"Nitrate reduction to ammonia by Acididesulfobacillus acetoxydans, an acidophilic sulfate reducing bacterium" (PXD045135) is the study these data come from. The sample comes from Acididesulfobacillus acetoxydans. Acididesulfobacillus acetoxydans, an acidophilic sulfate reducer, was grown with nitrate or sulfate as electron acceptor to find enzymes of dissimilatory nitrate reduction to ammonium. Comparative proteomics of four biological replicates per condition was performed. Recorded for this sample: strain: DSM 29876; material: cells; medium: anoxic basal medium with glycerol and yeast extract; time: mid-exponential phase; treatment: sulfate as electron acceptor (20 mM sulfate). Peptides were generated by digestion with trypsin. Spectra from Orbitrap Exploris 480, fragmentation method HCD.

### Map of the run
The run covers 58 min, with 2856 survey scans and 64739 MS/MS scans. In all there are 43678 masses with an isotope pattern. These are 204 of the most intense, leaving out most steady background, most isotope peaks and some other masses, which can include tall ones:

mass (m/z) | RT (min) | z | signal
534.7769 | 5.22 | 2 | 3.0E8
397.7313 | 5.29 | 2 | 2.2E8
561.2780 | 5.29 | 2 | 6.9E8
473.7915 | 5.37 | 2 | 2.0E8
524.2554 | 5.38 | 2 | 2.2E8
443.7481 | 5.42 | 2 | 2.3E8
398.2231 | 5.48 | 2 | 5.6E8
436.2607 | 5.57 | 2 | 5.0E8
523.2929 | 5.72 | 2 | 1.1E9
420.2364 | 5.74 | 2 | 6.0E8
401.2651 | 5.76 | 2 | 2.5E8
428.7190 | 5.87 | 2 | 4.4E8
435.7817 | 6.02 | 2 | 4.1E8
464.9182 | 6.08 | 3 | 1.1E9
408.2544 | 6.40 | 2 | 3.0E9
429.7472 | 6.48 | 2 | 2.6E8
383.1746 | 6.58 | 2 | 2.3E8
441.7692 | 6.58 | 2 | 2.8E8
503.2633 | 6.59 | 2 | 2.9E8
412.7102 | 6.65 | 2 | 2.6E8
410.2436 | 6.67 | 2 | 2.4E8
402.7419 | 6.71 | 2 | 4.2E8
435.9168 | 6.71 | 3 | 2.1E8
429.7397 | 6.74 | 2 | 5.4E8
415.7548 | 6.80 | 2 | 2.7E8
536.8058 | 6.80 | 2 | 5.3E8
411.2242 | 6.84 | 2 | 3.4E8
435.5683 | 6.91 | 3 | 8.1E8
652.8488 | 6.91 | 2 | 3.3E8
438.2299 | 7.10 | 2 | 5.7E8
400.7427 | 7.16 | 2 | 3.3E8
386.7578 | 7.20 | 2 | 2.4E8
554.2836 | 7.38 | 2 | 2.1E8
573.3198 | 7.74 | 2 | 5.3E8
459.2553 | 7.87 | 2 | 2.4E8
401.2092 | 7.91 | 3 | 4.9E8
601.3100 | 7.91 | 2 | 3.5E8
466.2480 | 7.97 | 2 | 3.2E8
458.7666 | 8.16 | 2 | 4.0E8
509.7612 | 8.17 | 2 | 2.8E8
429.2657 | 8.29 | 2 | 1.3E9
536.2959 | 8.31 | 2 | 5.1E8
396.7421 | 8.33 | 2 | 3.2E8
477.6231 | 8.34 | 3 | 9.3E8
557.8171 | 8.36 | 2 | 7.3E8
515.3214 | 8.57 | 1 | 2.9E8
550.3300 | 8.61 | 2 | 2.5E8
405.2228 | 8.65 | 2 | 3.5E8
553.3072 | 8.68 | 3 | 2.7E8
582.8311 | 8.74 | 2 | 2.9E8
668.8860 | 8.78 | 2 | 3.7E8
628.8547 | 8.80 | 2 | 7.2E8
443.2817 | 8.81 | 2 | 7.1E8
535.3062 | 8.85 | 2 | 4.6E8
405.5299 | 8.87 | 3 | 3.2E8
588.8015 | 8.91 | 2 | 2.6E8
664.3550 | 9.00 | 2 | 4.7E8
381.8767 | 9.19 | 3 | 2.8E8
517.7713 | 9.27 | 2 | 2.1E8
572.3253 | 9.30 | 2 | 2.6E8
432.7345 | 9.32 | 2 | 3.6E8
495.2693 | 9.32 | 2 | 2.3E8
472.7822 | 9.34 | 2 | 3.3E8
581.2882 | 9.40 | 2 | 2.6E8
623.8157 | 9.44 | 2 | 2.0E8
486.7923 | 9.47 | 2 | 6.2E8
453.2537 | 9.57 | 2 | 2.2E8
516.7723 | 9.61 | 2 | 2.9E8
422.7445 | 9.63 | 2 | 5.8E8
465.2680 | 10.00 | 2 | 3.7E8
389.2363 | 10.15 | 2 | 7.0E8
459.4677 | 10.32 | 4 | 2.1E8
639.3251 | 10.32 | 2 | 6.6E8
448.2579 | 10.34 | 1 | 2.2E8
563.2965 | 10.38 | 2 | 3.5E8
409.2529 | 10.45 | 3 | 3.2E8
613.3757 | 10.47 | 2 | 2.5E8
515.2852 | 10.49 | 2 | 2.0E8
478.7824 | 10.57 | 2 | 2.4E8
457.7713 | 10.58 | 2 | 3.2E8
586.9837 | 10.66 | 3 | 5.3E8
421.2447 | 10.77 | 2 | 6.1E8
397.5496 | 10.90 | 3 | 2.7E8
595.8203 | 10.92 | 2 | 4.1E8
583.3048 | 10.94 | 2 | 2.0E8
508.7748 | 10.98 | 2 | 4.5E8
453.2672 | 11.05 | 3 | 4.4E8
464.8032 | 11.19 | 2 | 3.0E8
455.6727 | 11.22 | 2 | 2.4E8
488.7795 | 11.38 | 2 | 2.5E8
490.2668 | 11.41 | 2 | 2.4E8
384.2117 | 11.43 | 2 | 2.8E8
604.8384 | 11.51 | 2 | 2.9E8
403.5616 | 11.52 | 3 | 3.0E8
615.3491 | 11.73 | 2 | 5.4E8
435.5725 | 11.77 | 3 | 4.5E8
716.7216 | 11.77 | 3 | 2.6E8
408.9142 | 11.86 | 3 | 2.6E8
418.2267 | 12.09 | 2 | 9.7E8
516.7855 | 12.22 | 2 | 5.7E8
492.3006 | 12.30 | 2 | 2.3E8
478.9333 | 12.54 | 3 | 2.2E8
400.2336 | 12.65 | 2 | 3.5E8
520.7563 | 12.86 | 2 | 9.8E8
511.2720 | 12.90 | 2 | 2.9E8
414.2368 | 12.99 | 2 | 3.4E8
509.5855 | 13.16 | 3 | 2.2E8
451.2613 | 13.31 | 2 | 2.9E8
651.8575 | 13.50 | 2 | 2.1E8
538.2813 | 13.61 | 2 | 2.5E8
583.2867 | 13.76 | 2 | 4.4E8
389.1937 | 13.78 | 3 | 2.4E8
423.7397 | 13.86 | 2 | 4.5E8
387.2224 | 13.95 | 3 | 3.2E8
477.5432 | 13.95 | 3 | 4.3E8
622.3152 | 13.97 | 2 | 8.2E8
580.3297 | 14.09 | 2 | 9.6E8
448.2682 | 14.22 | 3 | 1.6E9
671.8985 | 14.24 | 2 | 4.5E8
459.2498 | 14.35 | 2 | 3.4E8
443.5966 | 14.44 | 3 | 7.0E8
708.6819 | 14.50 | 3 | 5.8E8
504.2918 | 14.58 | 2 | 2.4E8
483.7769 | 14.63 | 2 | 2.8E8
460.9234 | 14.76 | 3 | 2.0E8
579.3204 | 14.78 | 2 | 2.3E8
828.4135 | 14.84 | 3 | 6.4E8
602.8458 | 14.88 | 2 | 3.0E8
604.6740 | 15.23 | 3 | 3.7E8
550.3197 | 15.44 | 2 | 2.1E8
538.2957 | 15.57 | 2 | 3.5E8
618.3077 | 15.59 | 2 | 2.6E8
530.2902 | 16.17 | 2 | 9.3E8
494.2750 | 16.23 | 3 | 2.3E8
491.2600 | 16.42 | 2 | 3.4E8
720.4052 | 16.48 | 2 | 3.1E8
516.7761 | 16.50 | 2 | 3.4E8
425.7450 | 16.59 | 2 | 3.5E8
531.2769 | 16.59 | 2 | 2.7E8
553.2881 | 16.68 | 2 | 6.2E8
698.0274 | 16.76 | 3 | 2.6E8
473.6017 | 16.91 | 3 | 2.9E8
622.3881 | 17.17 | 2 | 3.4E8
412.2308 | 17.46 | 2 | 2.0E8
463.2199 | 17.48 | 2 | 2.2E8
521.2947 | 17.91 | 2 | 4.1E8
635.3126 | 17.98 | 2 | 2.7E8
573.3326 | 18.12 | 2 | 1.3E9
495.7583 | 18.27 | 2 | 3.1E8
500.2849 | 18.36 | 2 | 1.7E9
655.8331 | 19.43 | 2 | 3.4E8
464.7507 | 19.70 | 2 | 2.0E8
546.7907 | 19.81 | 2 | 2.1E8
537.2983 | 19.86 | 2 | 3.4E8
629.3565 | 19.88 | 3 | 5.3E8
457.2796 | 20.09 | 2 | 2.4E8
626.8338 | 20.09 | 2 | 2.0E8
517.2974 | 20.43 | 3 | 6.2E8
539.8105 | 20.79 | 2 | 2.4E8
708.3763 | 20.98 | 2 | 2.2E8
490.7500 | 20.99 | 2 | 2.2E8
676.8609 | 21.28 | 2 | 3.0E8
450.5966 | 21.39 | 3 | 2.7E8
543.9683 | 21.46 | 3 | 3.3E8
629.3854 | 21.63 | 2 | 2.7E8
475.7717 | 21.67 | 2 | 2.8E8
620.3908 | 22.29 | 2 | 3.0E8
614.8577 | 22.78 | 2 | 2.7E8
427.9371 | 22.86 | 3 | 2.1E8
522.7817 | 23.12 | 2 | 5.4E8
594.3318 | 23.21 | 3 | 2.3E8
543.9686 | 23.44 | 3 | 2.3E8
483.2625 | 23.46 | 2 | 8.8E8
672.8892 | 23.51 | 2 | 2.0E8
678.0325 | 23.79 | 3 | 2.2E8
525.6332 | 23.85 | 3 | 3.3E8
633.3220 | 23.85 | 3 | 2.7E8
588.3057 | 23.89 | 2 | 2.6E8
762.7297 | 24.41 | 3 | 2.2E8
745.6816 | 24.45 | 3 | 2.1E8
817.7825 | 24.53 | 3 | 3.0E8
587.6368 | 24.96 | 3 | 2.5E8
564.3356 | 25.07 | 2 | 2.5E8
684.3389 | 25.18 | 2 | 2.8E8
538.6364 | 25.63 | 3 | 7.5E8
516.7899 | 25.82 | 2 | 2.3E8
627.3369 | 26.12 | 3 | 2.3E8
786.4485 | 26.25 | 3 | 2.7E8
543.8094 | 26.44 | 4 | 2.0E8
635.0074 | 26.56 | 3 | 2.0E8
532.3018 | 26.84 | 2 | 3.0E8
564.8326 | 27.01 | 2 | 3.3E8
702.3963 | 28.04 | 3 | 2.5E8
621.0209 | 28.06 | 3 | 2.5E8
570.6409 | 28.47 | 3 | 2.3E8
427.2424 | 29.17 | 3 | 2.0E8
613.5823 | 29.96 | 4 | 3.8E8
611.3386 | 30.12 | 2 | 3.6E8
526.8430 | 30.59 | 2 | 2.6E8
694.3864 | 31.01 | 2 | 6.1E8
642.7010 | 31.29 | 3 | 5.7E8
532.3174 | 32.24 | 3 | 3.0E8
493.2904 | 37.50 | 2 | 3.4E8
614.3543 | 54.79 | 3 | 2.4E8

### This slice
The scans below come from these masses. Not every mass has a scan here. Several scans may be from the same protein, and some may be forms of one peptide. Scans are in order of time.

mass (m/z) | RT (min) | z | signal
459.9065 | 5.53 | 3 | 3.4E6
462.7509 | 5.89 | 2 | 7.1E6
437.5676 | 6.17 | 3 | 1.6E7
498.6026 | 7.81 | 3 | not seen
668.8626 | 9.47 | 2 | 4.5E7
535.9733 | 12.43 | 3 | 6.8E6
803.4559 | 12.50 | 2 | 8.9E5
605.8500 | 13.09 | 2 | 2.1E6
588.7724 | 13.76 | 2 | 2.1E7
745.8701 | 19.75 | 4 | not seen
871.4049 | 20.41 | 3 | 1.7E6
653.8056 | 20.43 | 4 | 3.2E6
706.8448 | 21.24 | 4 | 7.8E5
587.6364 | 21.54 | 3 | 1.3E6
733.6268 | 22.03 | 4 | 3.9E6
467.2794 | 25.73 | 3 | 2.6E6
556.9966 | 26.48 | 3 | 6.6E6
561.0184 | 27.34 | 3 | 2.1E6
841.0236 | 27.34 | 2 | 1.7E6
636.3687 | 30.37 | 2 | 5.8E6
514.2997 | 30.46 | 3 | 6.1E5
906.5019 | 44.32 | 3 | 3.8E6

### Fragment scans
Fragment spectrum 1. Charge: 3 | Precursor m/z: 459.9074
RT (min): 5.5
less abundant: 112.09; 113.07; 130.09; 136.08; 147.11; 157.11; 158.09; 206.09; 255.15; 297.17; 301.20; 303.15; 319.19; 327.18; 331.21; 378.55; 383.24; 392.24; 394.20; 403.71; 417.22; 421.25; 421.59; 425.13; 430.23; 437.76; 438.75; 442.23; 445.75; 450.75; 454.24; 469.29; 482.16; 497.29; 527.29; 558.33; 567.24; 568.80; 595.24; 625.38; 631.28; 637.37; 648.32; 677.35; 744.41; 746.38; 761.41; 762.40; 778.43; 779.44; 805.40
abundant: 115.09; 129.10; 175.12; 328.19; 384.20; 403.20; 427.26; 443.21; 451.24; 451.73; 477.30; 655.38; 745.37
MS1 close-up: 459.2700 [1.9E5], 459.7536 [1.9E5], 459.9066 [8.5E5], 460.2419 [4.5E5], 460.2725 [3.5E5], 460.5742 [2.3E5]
Potential peptides: none found

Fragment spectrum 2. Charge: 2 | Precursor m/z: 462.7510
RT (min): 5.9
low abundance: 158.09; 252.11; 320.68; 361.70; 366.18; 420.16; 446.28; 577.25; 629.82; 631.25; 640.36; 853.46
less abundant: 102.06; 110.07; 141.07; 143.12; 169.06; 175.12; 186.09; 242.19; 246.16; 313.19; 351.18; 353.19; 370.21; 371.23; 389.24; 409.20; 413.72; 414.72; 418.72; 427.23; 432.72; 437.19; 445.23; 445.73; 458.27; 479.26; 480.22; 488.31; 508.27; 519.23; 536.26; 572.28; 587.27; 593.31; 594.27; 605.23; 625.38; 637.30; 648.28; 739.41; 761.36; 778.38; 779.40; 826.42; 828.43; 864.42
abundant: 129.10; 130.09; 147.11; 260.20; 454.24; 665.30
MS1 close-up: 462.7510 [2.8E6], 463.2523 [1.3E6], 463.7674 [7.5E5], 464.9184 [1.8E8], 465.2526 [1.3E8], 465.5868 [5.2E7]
Potential peptides:
1. ANNHVEIK, 99%
Protein: 4Fe-4S ferredoxin-type iron-sulfur binding domain profile (DEACI_0620, A0A8S0WLE8)
Ion assignments: 147.11 = y1, 260.20 = y2, 389.24 = y3, 488.31 = y4, 625.38 = y5, 313.19 = y5++, 739.41 = y6, 370.21 = y6++, 853.46 = y7, 427.23 = y7++, 186.09 = b2, 437.19 = b4, 536.26 = b5, 665.30 = b6, 778.38 = b7, 129.10 = y1-H2O, 130.09 = y1-NH3, 242.19 = y2-H2O, 371.23 = y3-H2O, 361.70 = y6-NH3++, 418.72 = y7-NH3++, 169.06 = b2-NH3, 420.16 = b4-NH3, 519.23 = b5-NH3, 648.28 = b6-NH3, 761.36 = b7-NH3, 158.09 = a2, 409.20 = a4, 508.27 = a5, 454.24 = precursor-NH3++, 252.11 = internal-NH, 351.18 = internal-NHV, 366.18 = internal-HVE, 479.26 = internal-HVEI, 102.06 = E immonium, 110.07 = H immonium

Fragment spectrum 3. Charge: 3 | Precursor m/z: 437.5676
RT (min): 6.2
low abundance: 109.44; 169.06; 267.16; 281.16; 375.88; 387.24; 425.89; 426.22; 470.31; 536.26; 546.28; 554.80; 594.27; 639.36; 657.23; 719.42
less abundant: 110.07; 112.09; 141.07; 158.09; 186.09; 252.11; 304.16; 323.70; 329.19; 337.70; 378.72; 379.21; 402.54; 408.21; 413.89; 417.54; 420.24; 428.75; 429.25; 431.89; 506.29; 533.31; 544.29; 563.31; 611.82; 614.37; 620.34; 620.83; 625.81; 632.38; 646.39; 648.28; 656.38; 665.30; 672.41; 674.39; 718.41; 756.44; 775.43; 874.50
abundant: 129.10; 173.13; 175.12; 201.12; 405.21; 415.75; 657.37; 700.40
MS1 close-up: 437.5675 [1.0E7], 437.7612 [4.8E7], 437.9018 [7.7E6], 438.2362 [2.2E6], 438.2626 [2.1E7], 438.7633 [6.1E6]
Compared with scan 2, the neutral mass is about 386.19 Da heavier. Shared peaks include scan 2's b2, b5 and b6. Shifted by that mass, divided by the ion's charge: scan 2's y1 to 533.31 (y4 here), y2 to 646.39 (y5 here), y3 to 775.43 (y6 here), y4 to 874.50 (y7 here), y5++ to 506.29 (y8++ here).
Potential peptides:
1. ANNHVEIKTER, 99%
Protein: 4Fe-4S ferredoxin-type iron-sulfur binding domain profile (DEACI_0620, A0A8S0WLE8)
Ion assignments: 175.12 = y1, 304.16 = y2, 405.21 = y3, 533.31 = y4, 267.16 = y4++, 646.39 = y5, 323.70 = y5++, 775.43 = y6, 874.50 = y7, 506.29 = y8++, 563.31 = y9++, 375.88 = y9+++, 413.89 = y10+++, 186.09 = b2, 536.26 = b5, 665.30 = b6, 379.21 = y6-H2O++, 428.75 = y7-H2O++, 554.80 = y9-NH3++, 611.82 = y10-NH3++, 169.06 = b2-NH3, 648.28 = b6-NH3, 158.09 = a2, 431.89 = precursor-NH3+++, 110.07 = H immonium, 112.09 = R-NH3 immonium

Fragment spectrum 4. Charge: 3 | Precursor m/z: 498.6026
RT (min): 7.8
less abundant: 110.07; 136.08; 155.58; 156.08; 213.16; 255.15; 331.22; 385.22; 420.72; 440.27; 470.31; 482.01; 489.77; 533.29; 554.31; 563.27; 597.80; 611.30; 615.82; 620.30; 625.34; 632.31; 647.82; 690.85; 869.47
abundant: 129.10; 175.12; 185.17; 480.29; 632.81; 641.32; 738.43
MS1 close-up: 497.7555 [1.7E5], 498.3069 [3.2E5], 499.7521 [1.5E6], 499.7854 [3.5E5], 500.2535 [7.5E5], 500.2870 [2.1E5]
Potential peptides:
1. LVSEGSAAYRERR, 99%
Protein: Indole-3-glycerol phosphate synthase (trpC, A0A8S0WGQ3)
Ion assignments: 175.12 = y1, 331.22 = y2, 533.29 = y9++, 597.80 = y10++, 641.32 = y11++, 690.85 = y12++, 213.16 = b2, 632.31 = y11-H2O++, 632.81 = y11-NH3++, 185.17 = a2, 136.08 = Y immonium

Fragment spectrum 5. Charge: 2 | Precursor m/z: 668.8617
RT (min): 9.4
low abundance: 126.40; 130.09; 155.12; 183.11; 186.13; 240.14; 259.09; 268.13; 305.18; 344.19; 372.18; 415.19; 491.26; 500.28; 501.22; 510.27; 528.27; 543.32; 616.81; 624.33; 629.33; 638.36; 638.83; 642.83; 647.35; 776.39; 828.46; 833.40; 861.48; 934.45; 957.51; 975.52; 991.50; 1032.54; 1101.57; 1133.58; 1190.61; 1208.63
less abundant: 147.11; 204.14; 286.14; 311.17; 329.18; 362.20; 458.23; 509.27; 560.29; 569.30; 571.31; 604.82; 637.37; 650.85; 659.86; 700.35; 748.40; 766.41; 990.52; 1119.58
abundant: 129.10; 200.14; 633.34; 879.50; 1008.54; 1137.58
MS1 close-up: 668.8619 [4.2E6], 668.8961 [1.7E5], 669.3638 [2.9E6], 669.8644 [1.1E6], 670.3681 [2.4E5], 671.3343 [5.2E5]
Potential peptides:
1. AKEELEKFGTGK, 99%
Protein: Probable nitronate monooxygenase (DEACI_0862, A0A8S0W9N1)
Ion assignments: 147.11 = y1, 204.14 = y2, 305.18 = y3, 362.20 = y4, 509.27 = y5, 637.37 = y6, 766.41 = y7, 879.50 = y8, 1008.54 = y9, 1137.58 = y10, 569.30 = y10++, 633.34 = y11++, 200.14 = b2, 329.18 = b3, 458.23 = b4, 571.31 = b5, 700.35 = b6, 828.46 = b7, 975.52 = b8, 1032.54 = b9, 1133.58 = b10, 1190.61 = b11, 129.10 = y1-H2O, 130.09 = y1-NH3, 186.13 = y2-H2O, 344.19 = y4-H2O, 491.26 = y5-H2O, 748.40 = y7-H2O, 861.48 = y8-H2O, 990.52 = y9-H2O, 1119.58 = y10-H2O, 560.29 = y10-H2O++, 624.33 = y11-H2O++, 183.11 = b2-NH3, 311.17 = b3-H2O, 957.51 = b8-H2O, 543.32 = a5, 659.86 = precursor-H2O++, 259.09 = internal-EE, 372.18 = internal-EEL, 500.28 = internal-KEEL, 501.22 = internal-EELE

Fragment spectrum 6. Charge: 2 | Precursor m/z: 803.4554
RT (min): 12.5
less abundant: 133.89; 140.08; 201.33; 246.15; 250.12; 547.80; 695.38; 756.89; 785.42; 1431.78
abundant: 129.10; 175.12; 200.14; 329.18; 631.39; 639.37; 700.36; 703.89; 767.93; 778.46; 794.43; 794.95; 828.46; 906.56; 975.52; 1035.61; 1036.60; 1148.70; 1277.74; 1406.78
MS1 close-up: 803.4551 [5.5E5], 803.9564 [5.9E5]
Compared with scan 5, the neutral mass is about 269.19 Da heavier. The peaks in common include scan 5's b2, b3, b6, b7 and b8. Shifted by that mass: that scan's y4 to 631.39 (y6 here), y5 to 778.46 (y7 here), y6 to 906.56 (y8 here), y7 to 1035.61 (y9 here), y8 to 1148.70 (y10 here).
Potential peptides:
1. AKEELEKFGTGKLR, 99%
Protein: Probable nitronate monooxygenase (DEACI_0862, A0A8S0W9N1)
Ion assignments: 175.12 = y1, 631.39 = y6, 778.46 = y7, 906.56 = y8, 1035.61 = y9, 1148.70 = y10, 1277.74 = y11, 639.37 = y11++, 1406.78 = y12, 703.89 = y12++, 767.93 = y13++, 200.14 = b2, 329.18 = b3, 700.36 = b6, 828.46 = b7, 975.52 = b8, 1431.78 = b13, 695.38 = y12-NH3++, 794.95 = precursor-NH3++

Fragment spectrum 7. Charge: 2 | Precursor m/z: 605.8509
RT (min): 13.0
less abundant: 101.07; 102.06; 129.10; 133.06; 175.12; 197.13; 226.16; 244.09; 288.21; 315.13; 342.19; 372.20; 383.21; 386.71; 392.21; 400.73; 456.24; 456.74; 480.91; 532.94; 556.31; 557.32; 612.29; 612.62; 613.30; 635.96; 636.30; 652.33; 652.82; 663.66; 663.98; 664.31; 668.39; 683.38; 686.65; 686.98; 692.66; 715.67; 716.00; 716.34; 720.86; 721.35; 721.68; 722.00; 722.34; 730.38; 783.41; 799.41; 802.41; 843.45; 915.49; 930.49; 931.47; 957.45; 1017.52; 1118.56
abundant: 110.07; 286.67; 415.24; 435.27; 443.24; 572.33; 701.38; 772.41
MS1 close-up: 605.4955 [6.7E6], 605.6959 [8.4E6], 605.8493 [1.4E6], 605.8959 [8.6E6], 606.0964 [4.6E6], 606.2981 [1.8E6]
Potential peptides:
1. VPVITTGAGNPGK, 90%
Protein: Probable nitronate monooxygenase (DEACI_0862, A0A8S0W9N1)
Ion assignments: 802.41 = y9, 915.49 = y10, 556.31 = y12++, 197.13 = b2, 129.10 = y1-H2O
Looks chimeric with: RAGSAPKDQAQDQETHGGATSSAAEHFLR, charge 5, m/z 605.50; its peaks: 175.12 = y1, 288.21 = y2, 372.20 = b4, 435.27 = y3, 443.24 = b5, 572.33 = y4, 668.39 = b7, 701.38 = y5, 772.41 = y6, 843.45 = y7, 930.49 = y8, 1017.52 = y9, 1118.56 = y10

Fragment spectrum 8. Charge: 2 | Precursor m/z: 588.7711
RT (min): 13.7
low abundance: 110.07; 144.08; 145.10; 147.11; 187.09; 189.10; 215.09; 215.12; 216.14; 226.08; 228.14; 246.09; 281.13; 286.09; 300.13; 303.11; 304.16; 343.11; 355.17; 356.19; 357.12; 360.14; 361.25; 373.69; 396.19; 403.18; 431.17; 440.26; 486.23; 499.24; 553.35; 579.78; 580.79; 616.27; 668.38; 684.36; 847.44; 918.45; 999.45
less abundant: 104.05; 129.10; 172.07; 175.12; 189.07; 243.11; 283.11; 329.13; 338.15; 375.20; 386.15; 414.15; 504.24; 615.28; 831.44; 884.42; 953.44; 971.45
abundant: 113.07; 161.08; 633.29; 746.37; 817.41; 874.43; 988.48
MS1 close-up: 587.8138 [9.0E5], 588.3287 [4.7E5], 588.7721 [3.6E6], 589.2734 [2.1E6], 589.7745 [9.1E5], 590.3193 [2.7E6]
Potential peptides:
1. GMNGAIEEAER, 99%
Protein: Cysteine synthase (DEACI_2343, A0A8S0XBV4)
Ion assignments: 175.12 = y1, 304.16 = y2, 375.20 = y3, 504.24 = y4, 633.29 = y5, 746.37 = y6, 373.69 = y6++, 817.41 = y7, 874.43 = y8, 988.48 = y9, 189.07 = b2, 303.11 = b3, 360.14 = b4, 431.17 = b5, 486.23 = y4-H2O, 615.28 = y5-H2O, 971.45 = y9-NH3, 286.09 = b3-NH3, 343.11 = b4-NH3, 414.15 = b5-NH3, 161.08 = a2, 403.18 = a5, 144.08 = internal-NG-CO, 172.07 = internal-NG, 243.11 = internal-NGA, 246.09 = internal-MN, 356.19 = internal-NGAI, 104.05 = M immonium

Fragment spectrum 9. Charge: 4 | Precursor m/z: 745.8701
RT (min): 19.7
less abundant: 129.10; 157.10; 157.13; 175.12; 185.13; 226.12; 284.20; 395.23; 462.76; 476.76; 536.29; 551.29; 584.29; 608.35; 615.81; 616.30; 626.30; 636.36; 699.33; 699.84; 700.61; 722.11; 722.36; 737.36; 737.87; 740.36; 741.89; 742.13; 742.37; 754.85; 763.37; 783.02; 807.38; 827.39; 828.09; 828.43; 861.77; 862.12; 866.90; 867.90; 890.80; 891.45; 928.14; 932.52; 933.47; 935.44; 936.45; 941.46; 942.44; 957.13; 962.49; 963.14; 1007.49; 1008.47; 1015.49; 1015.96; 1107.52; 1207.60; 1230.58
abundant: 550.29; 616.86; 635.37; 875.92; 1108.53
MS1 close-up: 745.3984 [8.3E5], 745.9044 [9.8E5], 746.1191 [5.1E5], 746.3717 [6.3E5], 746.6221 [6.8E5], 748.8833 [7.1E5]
Potential peptides:
1. LVREHPGYFMPQQFENGANPEAHRR, 90%
Protein: Cysteine synthase (DEACI_2343, A0A8S0XBV4)
Ion assignments: 175.12 = y1, 699.33 = y12++, 763.37 = y13++, 827.39 = y14++, 875.92 = y15++, 584.29 = y15+++, 941.46 = y16++, 635.37 = b5, 395.23 = b7++, 476.76 = b8++, 550.29 = b9++, 1230.58 = b10, 615.81 = b10++, 1108.53 = b19++, 933.47 = y8-NH3, 754.85 = y13-NH3++, 866.90 = y15-H2O++, 226.12 = internal-PQ

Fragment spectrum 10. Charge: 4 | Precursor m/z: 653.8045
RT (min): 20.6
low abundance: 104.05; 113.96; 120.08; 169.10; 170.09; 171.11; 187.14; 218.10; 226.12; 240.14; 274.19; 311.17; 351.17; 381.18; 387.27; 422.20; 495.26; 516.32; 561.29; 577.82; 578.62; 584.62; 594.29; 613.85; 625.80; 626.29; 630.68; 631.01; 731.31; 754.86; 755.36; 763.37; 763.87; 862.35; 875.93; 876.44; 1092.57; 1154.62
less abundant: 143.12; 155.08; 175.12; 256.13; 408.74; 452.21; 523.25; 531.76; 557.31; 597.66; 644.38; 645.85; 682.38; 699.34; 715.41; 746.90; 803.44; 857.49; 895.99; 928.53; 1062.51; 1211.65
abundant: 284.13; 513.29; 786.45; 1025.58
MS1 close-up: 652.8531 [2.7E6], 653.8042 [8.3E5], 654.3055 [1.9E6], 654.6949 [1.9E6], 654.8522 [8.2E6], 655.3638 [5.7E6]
Relative to scan 9, the neutral mass is about 368.26 Da lighter. Shared peaks include scan 9's y1, y12++, y13++ and y15++.
Potential peptides:
1. EHPGYFMPQQFENGANPEAHRR, 90%
Protein: Cysteine synthase (DEACI_2343, A0A8S0XBV4)
Ion assignments: 175.12 = y1, 561.29 = y10++, 625.80 = y11++, 699.34 = y12++, 763.37 = y13++, 875.93 = y15++, 731.31 = b6, 862.35 = b7, 495.26 = y9-H2O++, 754.86 = y13-NH3++, 104.05 = M immonium, 120.08 = F immonium, 755.36 = y13-NH3++ iso1, 763.87 = y13++ iso1, 876.44 = y15++ iso1

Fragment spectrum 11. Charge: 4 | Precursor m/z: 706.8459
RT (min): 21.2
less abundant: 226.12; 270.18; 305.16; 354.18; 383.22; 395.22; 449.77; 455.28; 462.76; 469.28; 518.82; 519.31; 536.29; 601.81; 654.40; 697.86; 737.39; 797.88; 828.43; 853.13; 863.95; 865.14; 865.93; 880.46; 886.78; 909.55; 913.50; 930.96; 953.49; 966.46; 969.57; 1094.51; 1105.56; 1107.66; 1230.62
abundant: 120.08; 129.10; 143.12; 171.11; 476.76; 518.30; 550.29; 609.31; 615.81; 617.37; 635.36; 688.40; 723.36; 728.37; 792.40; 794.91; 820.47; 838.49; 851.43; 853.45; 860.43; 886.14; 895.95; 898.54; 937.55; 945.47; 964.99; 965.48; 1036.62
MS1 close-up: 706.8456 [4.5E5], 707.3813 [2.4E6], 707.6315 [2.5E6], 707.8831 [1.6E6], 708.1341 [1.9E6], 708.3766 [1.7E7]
Against scan 9, this peptide measures about 156.10 Da lighter. Recurring here: that scan's b5, b7++, b8++, b9++ and b10++. Moved by the same mass, divided by the ion's charge: that scan's y15++ to 797.88 (y14++ here).
Potential peptides:
1. LVREHPGYFMPQQFENGANPEAHR, 99%
Protein: Cysteine synthase (DEACI_2343, A0A8S0XBV4)
Ion assignments: 383.22 = y3, 609.31 = y5, 305.16 = y5++, 723.36 = y6, 851.43 = y8, 1094.51 = y10, 797.88 = y14++, 635.36 = b5, 395.22 = b7++, 476.76 = b8++, 550.29 = b9++, 1230.62 = b10, 615.81 = b10++, 728.37 = b12++, 792.40 = b13++, 865.93 = b14++, 354.18 = internal-PQQ, 120.08 = F immonium
Looks chimeric with: GIVVREPSVVAMDM[Oxidation]DNKAPLAVGDKAK, charge 4, m/z 707.38; its peaks: 171.11 = b2, 270.18 = b3, 518.30 = y5, 617.37 = y6, 654.40 = b6, 688.40 = y7, 898.54 = y9, 937.55 = b9, 1036.62 = b10, 1107.66 = b11

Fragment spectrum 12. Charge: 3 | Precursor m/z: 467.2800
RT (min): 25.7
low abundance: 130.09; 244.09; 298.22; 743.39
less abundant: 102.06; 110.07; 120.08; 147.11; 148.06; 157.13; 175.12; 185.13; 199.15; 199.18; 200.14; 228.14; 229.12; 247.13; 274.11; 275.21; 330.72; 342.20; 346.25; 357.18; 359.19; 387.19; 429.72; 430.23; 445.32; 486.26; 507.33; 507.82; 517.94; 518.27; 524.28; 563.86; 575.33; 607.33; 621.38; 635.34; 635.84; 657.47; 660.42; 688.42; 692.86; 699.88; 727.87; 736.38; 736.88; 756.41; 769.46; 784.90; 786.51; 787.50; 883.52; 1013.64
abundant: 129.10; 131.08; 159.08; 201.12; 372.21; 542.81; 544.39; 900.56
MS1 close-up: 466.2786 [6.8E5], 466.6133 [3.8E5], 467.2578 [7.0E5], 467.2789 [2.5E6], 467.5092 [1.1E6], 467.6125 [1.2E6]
Potential peptides:
1. SADILNEIVVAKK, 99%
Protein: Indole-3-glycerol phosphate synthase (trpC, A0A8S0WGQ3)
Ion assignments: 147.11 = y1, 275.21 = y2, 346.25 = y3, 445.32 = y4, 544.39 = y5, 657.47 = y6, 786.51 = y7, 900.56 = y8, 1013.64 = y9, 507.33 = y9++, 563.86 = y10++, 621.38 = y11++, 159.08 = b2, 274.11 = b3, 387.19 = b4, 129.10 = y1-H2O, 130.09 = y1-NH3, 883.52 = y8-NH3, 131.08 = a2, 359.19 = a4, 199.15 = internal-VV, 200.14 = internal-AK, 201.12 = internal-DI-CO, 228.14 = internal-LN, 229.12 = internal-DI, 244.09 = internal-NE, 342.20 = internal-DIL, 357.18 = internal-LNE, 102.06 = E immonium

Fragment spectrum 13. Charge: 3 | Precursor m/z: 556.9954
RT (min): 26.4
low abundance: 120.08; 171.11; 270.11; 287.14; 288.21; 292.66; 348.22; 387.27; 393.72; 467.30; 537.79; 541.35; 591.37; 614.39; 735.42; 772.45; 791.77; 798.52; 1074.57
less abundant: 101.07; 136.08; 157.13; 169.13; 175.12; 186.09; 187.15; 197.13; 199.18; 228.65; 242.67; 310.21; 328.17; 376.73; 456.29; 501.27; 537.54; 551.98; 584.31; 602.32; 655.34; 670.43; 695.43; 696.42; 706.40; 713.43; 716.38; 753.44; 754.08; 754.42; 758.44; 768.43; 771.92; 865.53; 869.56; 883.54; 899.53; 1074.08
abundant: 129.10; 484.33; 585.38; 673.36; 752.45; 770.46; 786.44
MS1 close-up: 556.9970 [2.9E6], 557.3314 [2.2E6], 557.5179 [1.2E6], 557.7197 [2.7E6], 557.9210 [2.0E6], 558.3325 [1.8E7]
Potential peptides:
1. KADSVTALIGQTPVIR, 99%
Protein: Cysteine synthase (DEACI_2343, A0A8S0XBV4)
Ion assignments: 175.12 = y1, 288.21 = y2, 387.27 = y3, 484.33 = y4, 242.67 = y4++, 585.38 = y5, 713.43 = y6, 770.46 = y7, 883.54 = y8, 735.42 = y14++, 501.27 = b5, 602.32 = b6, 673.36 = b7, 786.44 = b8, 393.72 = b8++, 899.53 = b9, 467.30 = y4-NH3, 695.43 = y6-H2O, 348.22 = y6-H2O++, 752.45 = y7-H2O, 376.73 = y7-H2O++, 865.53 = y8-H2O, 584.31 = b6-H2O, 292.66 = b6-H2O++, 655.34 = b7-H2O, 328.17 = b7-H2O++, 768.43 = b8-H2O, 169.13 = internal-PV-CO, 171.11 = internal-IG, 186.09 = internal-GQ, 197.13 = internal-PV, 287.14 = internal-GQT, 310.21 = internal-PVI, 101.07 = Q immonium

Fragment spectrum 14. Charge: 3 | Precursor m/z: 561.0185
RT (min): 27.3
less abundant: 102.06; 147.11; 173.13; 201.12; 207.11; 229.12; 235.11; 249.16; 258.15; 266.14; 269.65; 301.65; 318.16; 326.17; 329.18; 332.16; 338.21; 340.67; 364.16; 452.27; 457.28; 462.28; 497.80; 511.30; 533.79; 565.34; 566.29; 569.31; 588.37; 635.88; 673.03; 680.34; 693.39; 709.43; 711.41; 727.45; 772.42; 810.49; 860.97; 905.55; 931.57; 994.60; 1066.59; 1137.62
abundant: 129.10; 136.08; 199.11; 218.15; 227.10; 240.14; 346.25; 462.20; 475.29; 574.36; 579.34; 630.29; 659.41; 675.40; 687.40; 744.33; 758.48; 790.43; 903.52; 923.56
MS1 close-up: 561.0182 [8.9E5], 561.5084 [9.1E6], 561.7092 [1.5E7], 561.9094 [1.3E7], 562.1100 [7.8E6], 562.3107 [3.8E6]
Potential peptides:
1. EVGTKVIPVVASVALAK, 90%
Protein: Probable nitronate monooxygenase (DEACI_0862, A0A8S0W9N1)
Ion assignments: 147.11 = y1, 218.15 = y2, 588.37 = y6, 659.41 = y7, 758.48 = y8, 229.12 = b2, 258.15 = b5++, 923.56 = b9, 462.28 = b9++, 129.10 = y1-H2O, 709.43 = b7-H2O, 905.55 = b9-H2O, 102.06 = a1, 201.12 = a2

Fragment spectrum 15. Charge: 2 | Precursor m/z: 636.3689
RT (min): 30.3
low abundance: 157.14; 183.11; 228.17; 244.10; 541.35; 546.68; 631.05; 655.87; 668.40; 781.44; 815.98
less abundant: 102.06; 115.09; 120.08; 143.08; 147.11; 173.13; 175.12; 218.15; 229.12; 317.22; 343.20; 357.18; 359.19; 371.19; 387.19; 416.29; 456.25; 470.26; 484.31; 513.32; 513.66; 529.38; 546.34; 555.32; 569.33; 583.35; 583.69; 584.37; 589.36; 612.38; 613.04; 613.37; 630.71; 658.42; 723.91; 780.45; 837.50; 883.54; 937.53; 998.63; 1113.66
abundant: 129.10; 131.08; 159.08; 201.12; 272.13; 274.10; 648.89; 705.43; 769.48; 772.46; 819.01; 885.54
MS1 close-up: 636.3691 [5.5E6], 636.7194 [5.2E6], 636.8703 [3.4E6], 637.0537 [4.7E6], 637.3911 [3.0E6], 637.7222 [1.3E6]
Against scan 12, the neutral mass is about 128.09 Da lighter. Shared peaks include scan 12's b2, b3, b4 and y1. Moved by the same mass: scan 12's y3 to 218.15 (y2 here), y4 to 317.22 (y3 here), y5 to 416.29 (y4 here), y6 to 529.38 (y5 here), y7 to 658.42 (y6 here).
Potential peptides:
1. SADILNEIVVAK, 99%
Protein: Indole-3-glycerol phosphate synthase (trpC, A0A8S0WGQ3)
Ion assignments: 147.11 = y1, 218.15 = y2, 317.22 = y3, 416.29 = y4, 529.38 = y5, 658.42 = y6, 772.46 = y7, 885.54 = y8, 998.63 = y9, 1113.66 = y10, 159.08 = b2, 274.10 = b3, 387.19 = b4, 129.10 = y1-H2O, 201.12 = y2-NH3, 131.08 = a2, 359.19 = a4, 357.18 = internal-LNE, 456.25 = internal-DILN, 470.26 = internal-ILNE, 102.06 = E immonium

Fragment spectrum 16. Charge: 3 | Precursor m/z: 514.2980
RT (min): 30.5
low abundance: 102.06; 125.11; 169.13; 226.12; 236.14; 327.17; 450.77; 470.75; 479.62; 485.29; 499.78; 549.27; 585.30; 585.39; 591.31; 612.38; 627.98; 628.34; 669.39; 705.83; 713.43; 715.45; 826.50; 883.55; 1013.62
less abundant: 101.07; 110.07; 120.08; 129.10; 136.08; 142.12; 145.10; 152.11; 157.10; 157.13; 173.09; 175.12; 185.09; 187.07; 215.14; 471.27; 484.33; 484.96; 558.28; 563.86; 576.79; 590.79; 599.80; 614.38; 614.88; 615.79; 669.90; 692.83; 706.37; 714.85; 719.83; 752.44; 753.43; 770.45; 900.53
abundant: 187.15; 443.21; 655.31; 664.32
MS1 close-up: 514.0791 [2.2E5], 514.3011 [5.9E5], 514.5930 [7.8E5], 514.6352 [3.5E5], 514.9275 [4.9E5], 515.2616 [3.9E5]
Relative to scan 13, this peptide measures about 128.09 Da lighter. The peaks in common include that scan's y1, y4, y6, y7 and y8.
Potential peptides:
1. ADSVTALIGQTPVIR, 90%
Protein: Cysteine synthase (DEACI_2343, A0A8S0XBV4)
Ion assignments: 175.12 = y1, 484.33 = y4, 713.43 = y6, 770.45 = y7, 883.55 = y8, 187.07 = b2, 752.44 = y7-H2O, 753.43 = y7-NH3, 669.39 = y13-NH3++, 101.07 = Q immonium, 669.90 = y13-NH3++ iso1

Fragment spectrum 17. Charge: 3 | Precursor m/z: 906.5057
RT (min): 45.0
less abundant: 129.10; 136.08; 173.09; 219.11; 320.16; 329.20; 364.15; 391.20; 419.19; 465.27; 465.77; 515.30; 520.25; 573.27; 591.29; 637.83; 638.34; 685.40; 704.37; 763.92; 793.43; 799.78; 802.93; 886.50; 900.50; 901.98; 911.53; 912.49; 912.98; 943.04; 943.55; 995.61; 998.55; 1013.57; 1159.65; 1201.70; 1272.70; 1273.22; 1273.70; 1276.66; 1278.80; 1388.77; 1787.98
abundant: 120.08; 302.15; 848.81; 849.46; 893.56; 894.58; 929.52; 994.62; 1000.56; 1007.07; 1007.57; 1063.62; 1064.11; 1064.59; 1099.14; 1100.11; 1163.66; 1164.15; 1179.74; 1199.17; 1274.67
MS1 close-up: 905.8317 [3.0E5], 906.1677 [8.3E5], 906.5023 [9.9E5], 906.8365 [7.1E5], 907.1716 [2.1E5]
Potential peptides: unidentified
Some peaks fit a peptide that may have been co-isolated: TMLRPQAITFDIQSLAPFAVSVPGR, charge 3, m/z 905.83; its peaks: 329.20 = y3, 515.30 = y5, 685.40 = y7, 929.52 = y9, 1000.56 = y10

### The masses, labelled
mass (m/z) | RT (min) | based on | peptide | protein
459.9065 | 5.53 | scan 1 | no label | -
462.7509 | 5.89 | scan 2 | ANNHVEIK | 4Fe-4S ferredoxin-type iron-sulfur binding domain profile (A0A8S0WLE8)
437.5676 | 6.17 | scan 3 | ANNHVEIKTER | 4Fe-4S ferredoxin-type iron-sulfur binding domain profile (A0A8S0WLE8)
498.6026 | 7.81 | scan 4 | LVSEGSAAYRERR | trpC
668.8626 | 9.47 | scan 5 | AKEELEKFGTGK | Probable nitronate monooxygenase (A0A8S0W9N1)
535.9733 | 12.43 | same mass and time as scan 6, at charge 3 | AKEELEKFGTGKLR | Probable nitronate monooxygenase (A0A8S0W9N1)
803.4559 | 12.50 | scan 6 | AKEELEKFGTGKLR | Probable nitronate monooxygenase (A0A8S0W9N1)
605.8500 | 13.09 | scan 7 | VPVITTGAGNPGK | Probable nitronate monooxygenase (A0A8S0W9N1)
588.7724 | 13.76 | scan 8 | GMNGAIEEAER | Cysteine synthase (A0A8S0XBV4)
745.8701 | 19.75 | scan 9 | LVREHPGYFMPQQFENGANPEAHRR | Cysteine synthase (A0A8S0XBV4)
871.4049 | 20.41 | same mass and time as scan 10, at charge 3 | EHPGYFMPQQFENGANPEAHRR | Cysteine synthase (A0A8S0XBV4)
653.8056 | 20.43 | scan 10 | EHPGYFMPQQFENGANPEAHRR | Cysteine synthase (A0A8S0XBV4)
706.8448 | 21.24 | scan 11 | LVREHPGYFMPQQFENGANPEAHR | Cysteine synthase (A0A8S0XBV4)
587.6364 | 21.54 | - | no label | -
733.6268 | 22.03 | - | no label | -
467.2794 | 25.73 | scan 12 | SADILNEIVVAKK | trpC
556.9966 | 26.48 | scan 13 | KADSVTALIGQTPVIR | Cysteine synthase (A0A8S0XBV4)
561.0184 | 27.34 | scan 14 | EVGTKVIPVVASVALAK | Probable nitronate monooxygenase (A0A8S0W9N1)
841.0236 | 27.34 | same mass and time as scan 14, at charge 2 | EVGTKVIPVVASVALAK | Probable nitronate monooxygenase (A0A8S0W9N1)
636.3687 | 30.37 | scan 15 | SADILNEIVVAK | trpC
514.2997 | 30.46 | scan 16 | ADSVTALIGQTPVIR | Cysteine synthase (A0A8S0XBV4)
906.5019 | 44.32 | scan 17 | no label | -

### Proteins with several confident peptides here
- Scans 2 and 3: 2 peptides of 4Fe-4S ferredoxin-type iron-sulfur binding domain profile (DEACI_0620, A0A8S0WLE8). These scans cover residues 2-12 of its 74 residues.
- Scans 4, 12 and 15: 3 peptides of Indole-3-glycerol phosphate synthase (trpC, A0A8S0WGQ3). These scans cover residues 2-14 and 256-268 of its 268 residues.
- Scans 5, 6, 7 and 14: 4 peptides of Probable nitronate monooxygenase (DEACI_0862, A0A8S0W9N1). These scans cover residues 98-110, 117-133 and 258-271 of its 323 residues.
- Scans 8, 9, 10, 11, 13 and 16: 6 peptides of Cysteine synthase (DEACI_2343, A0A8S0XBV4). These scans cover residues 6-21 and 124-159 of its 308 residues.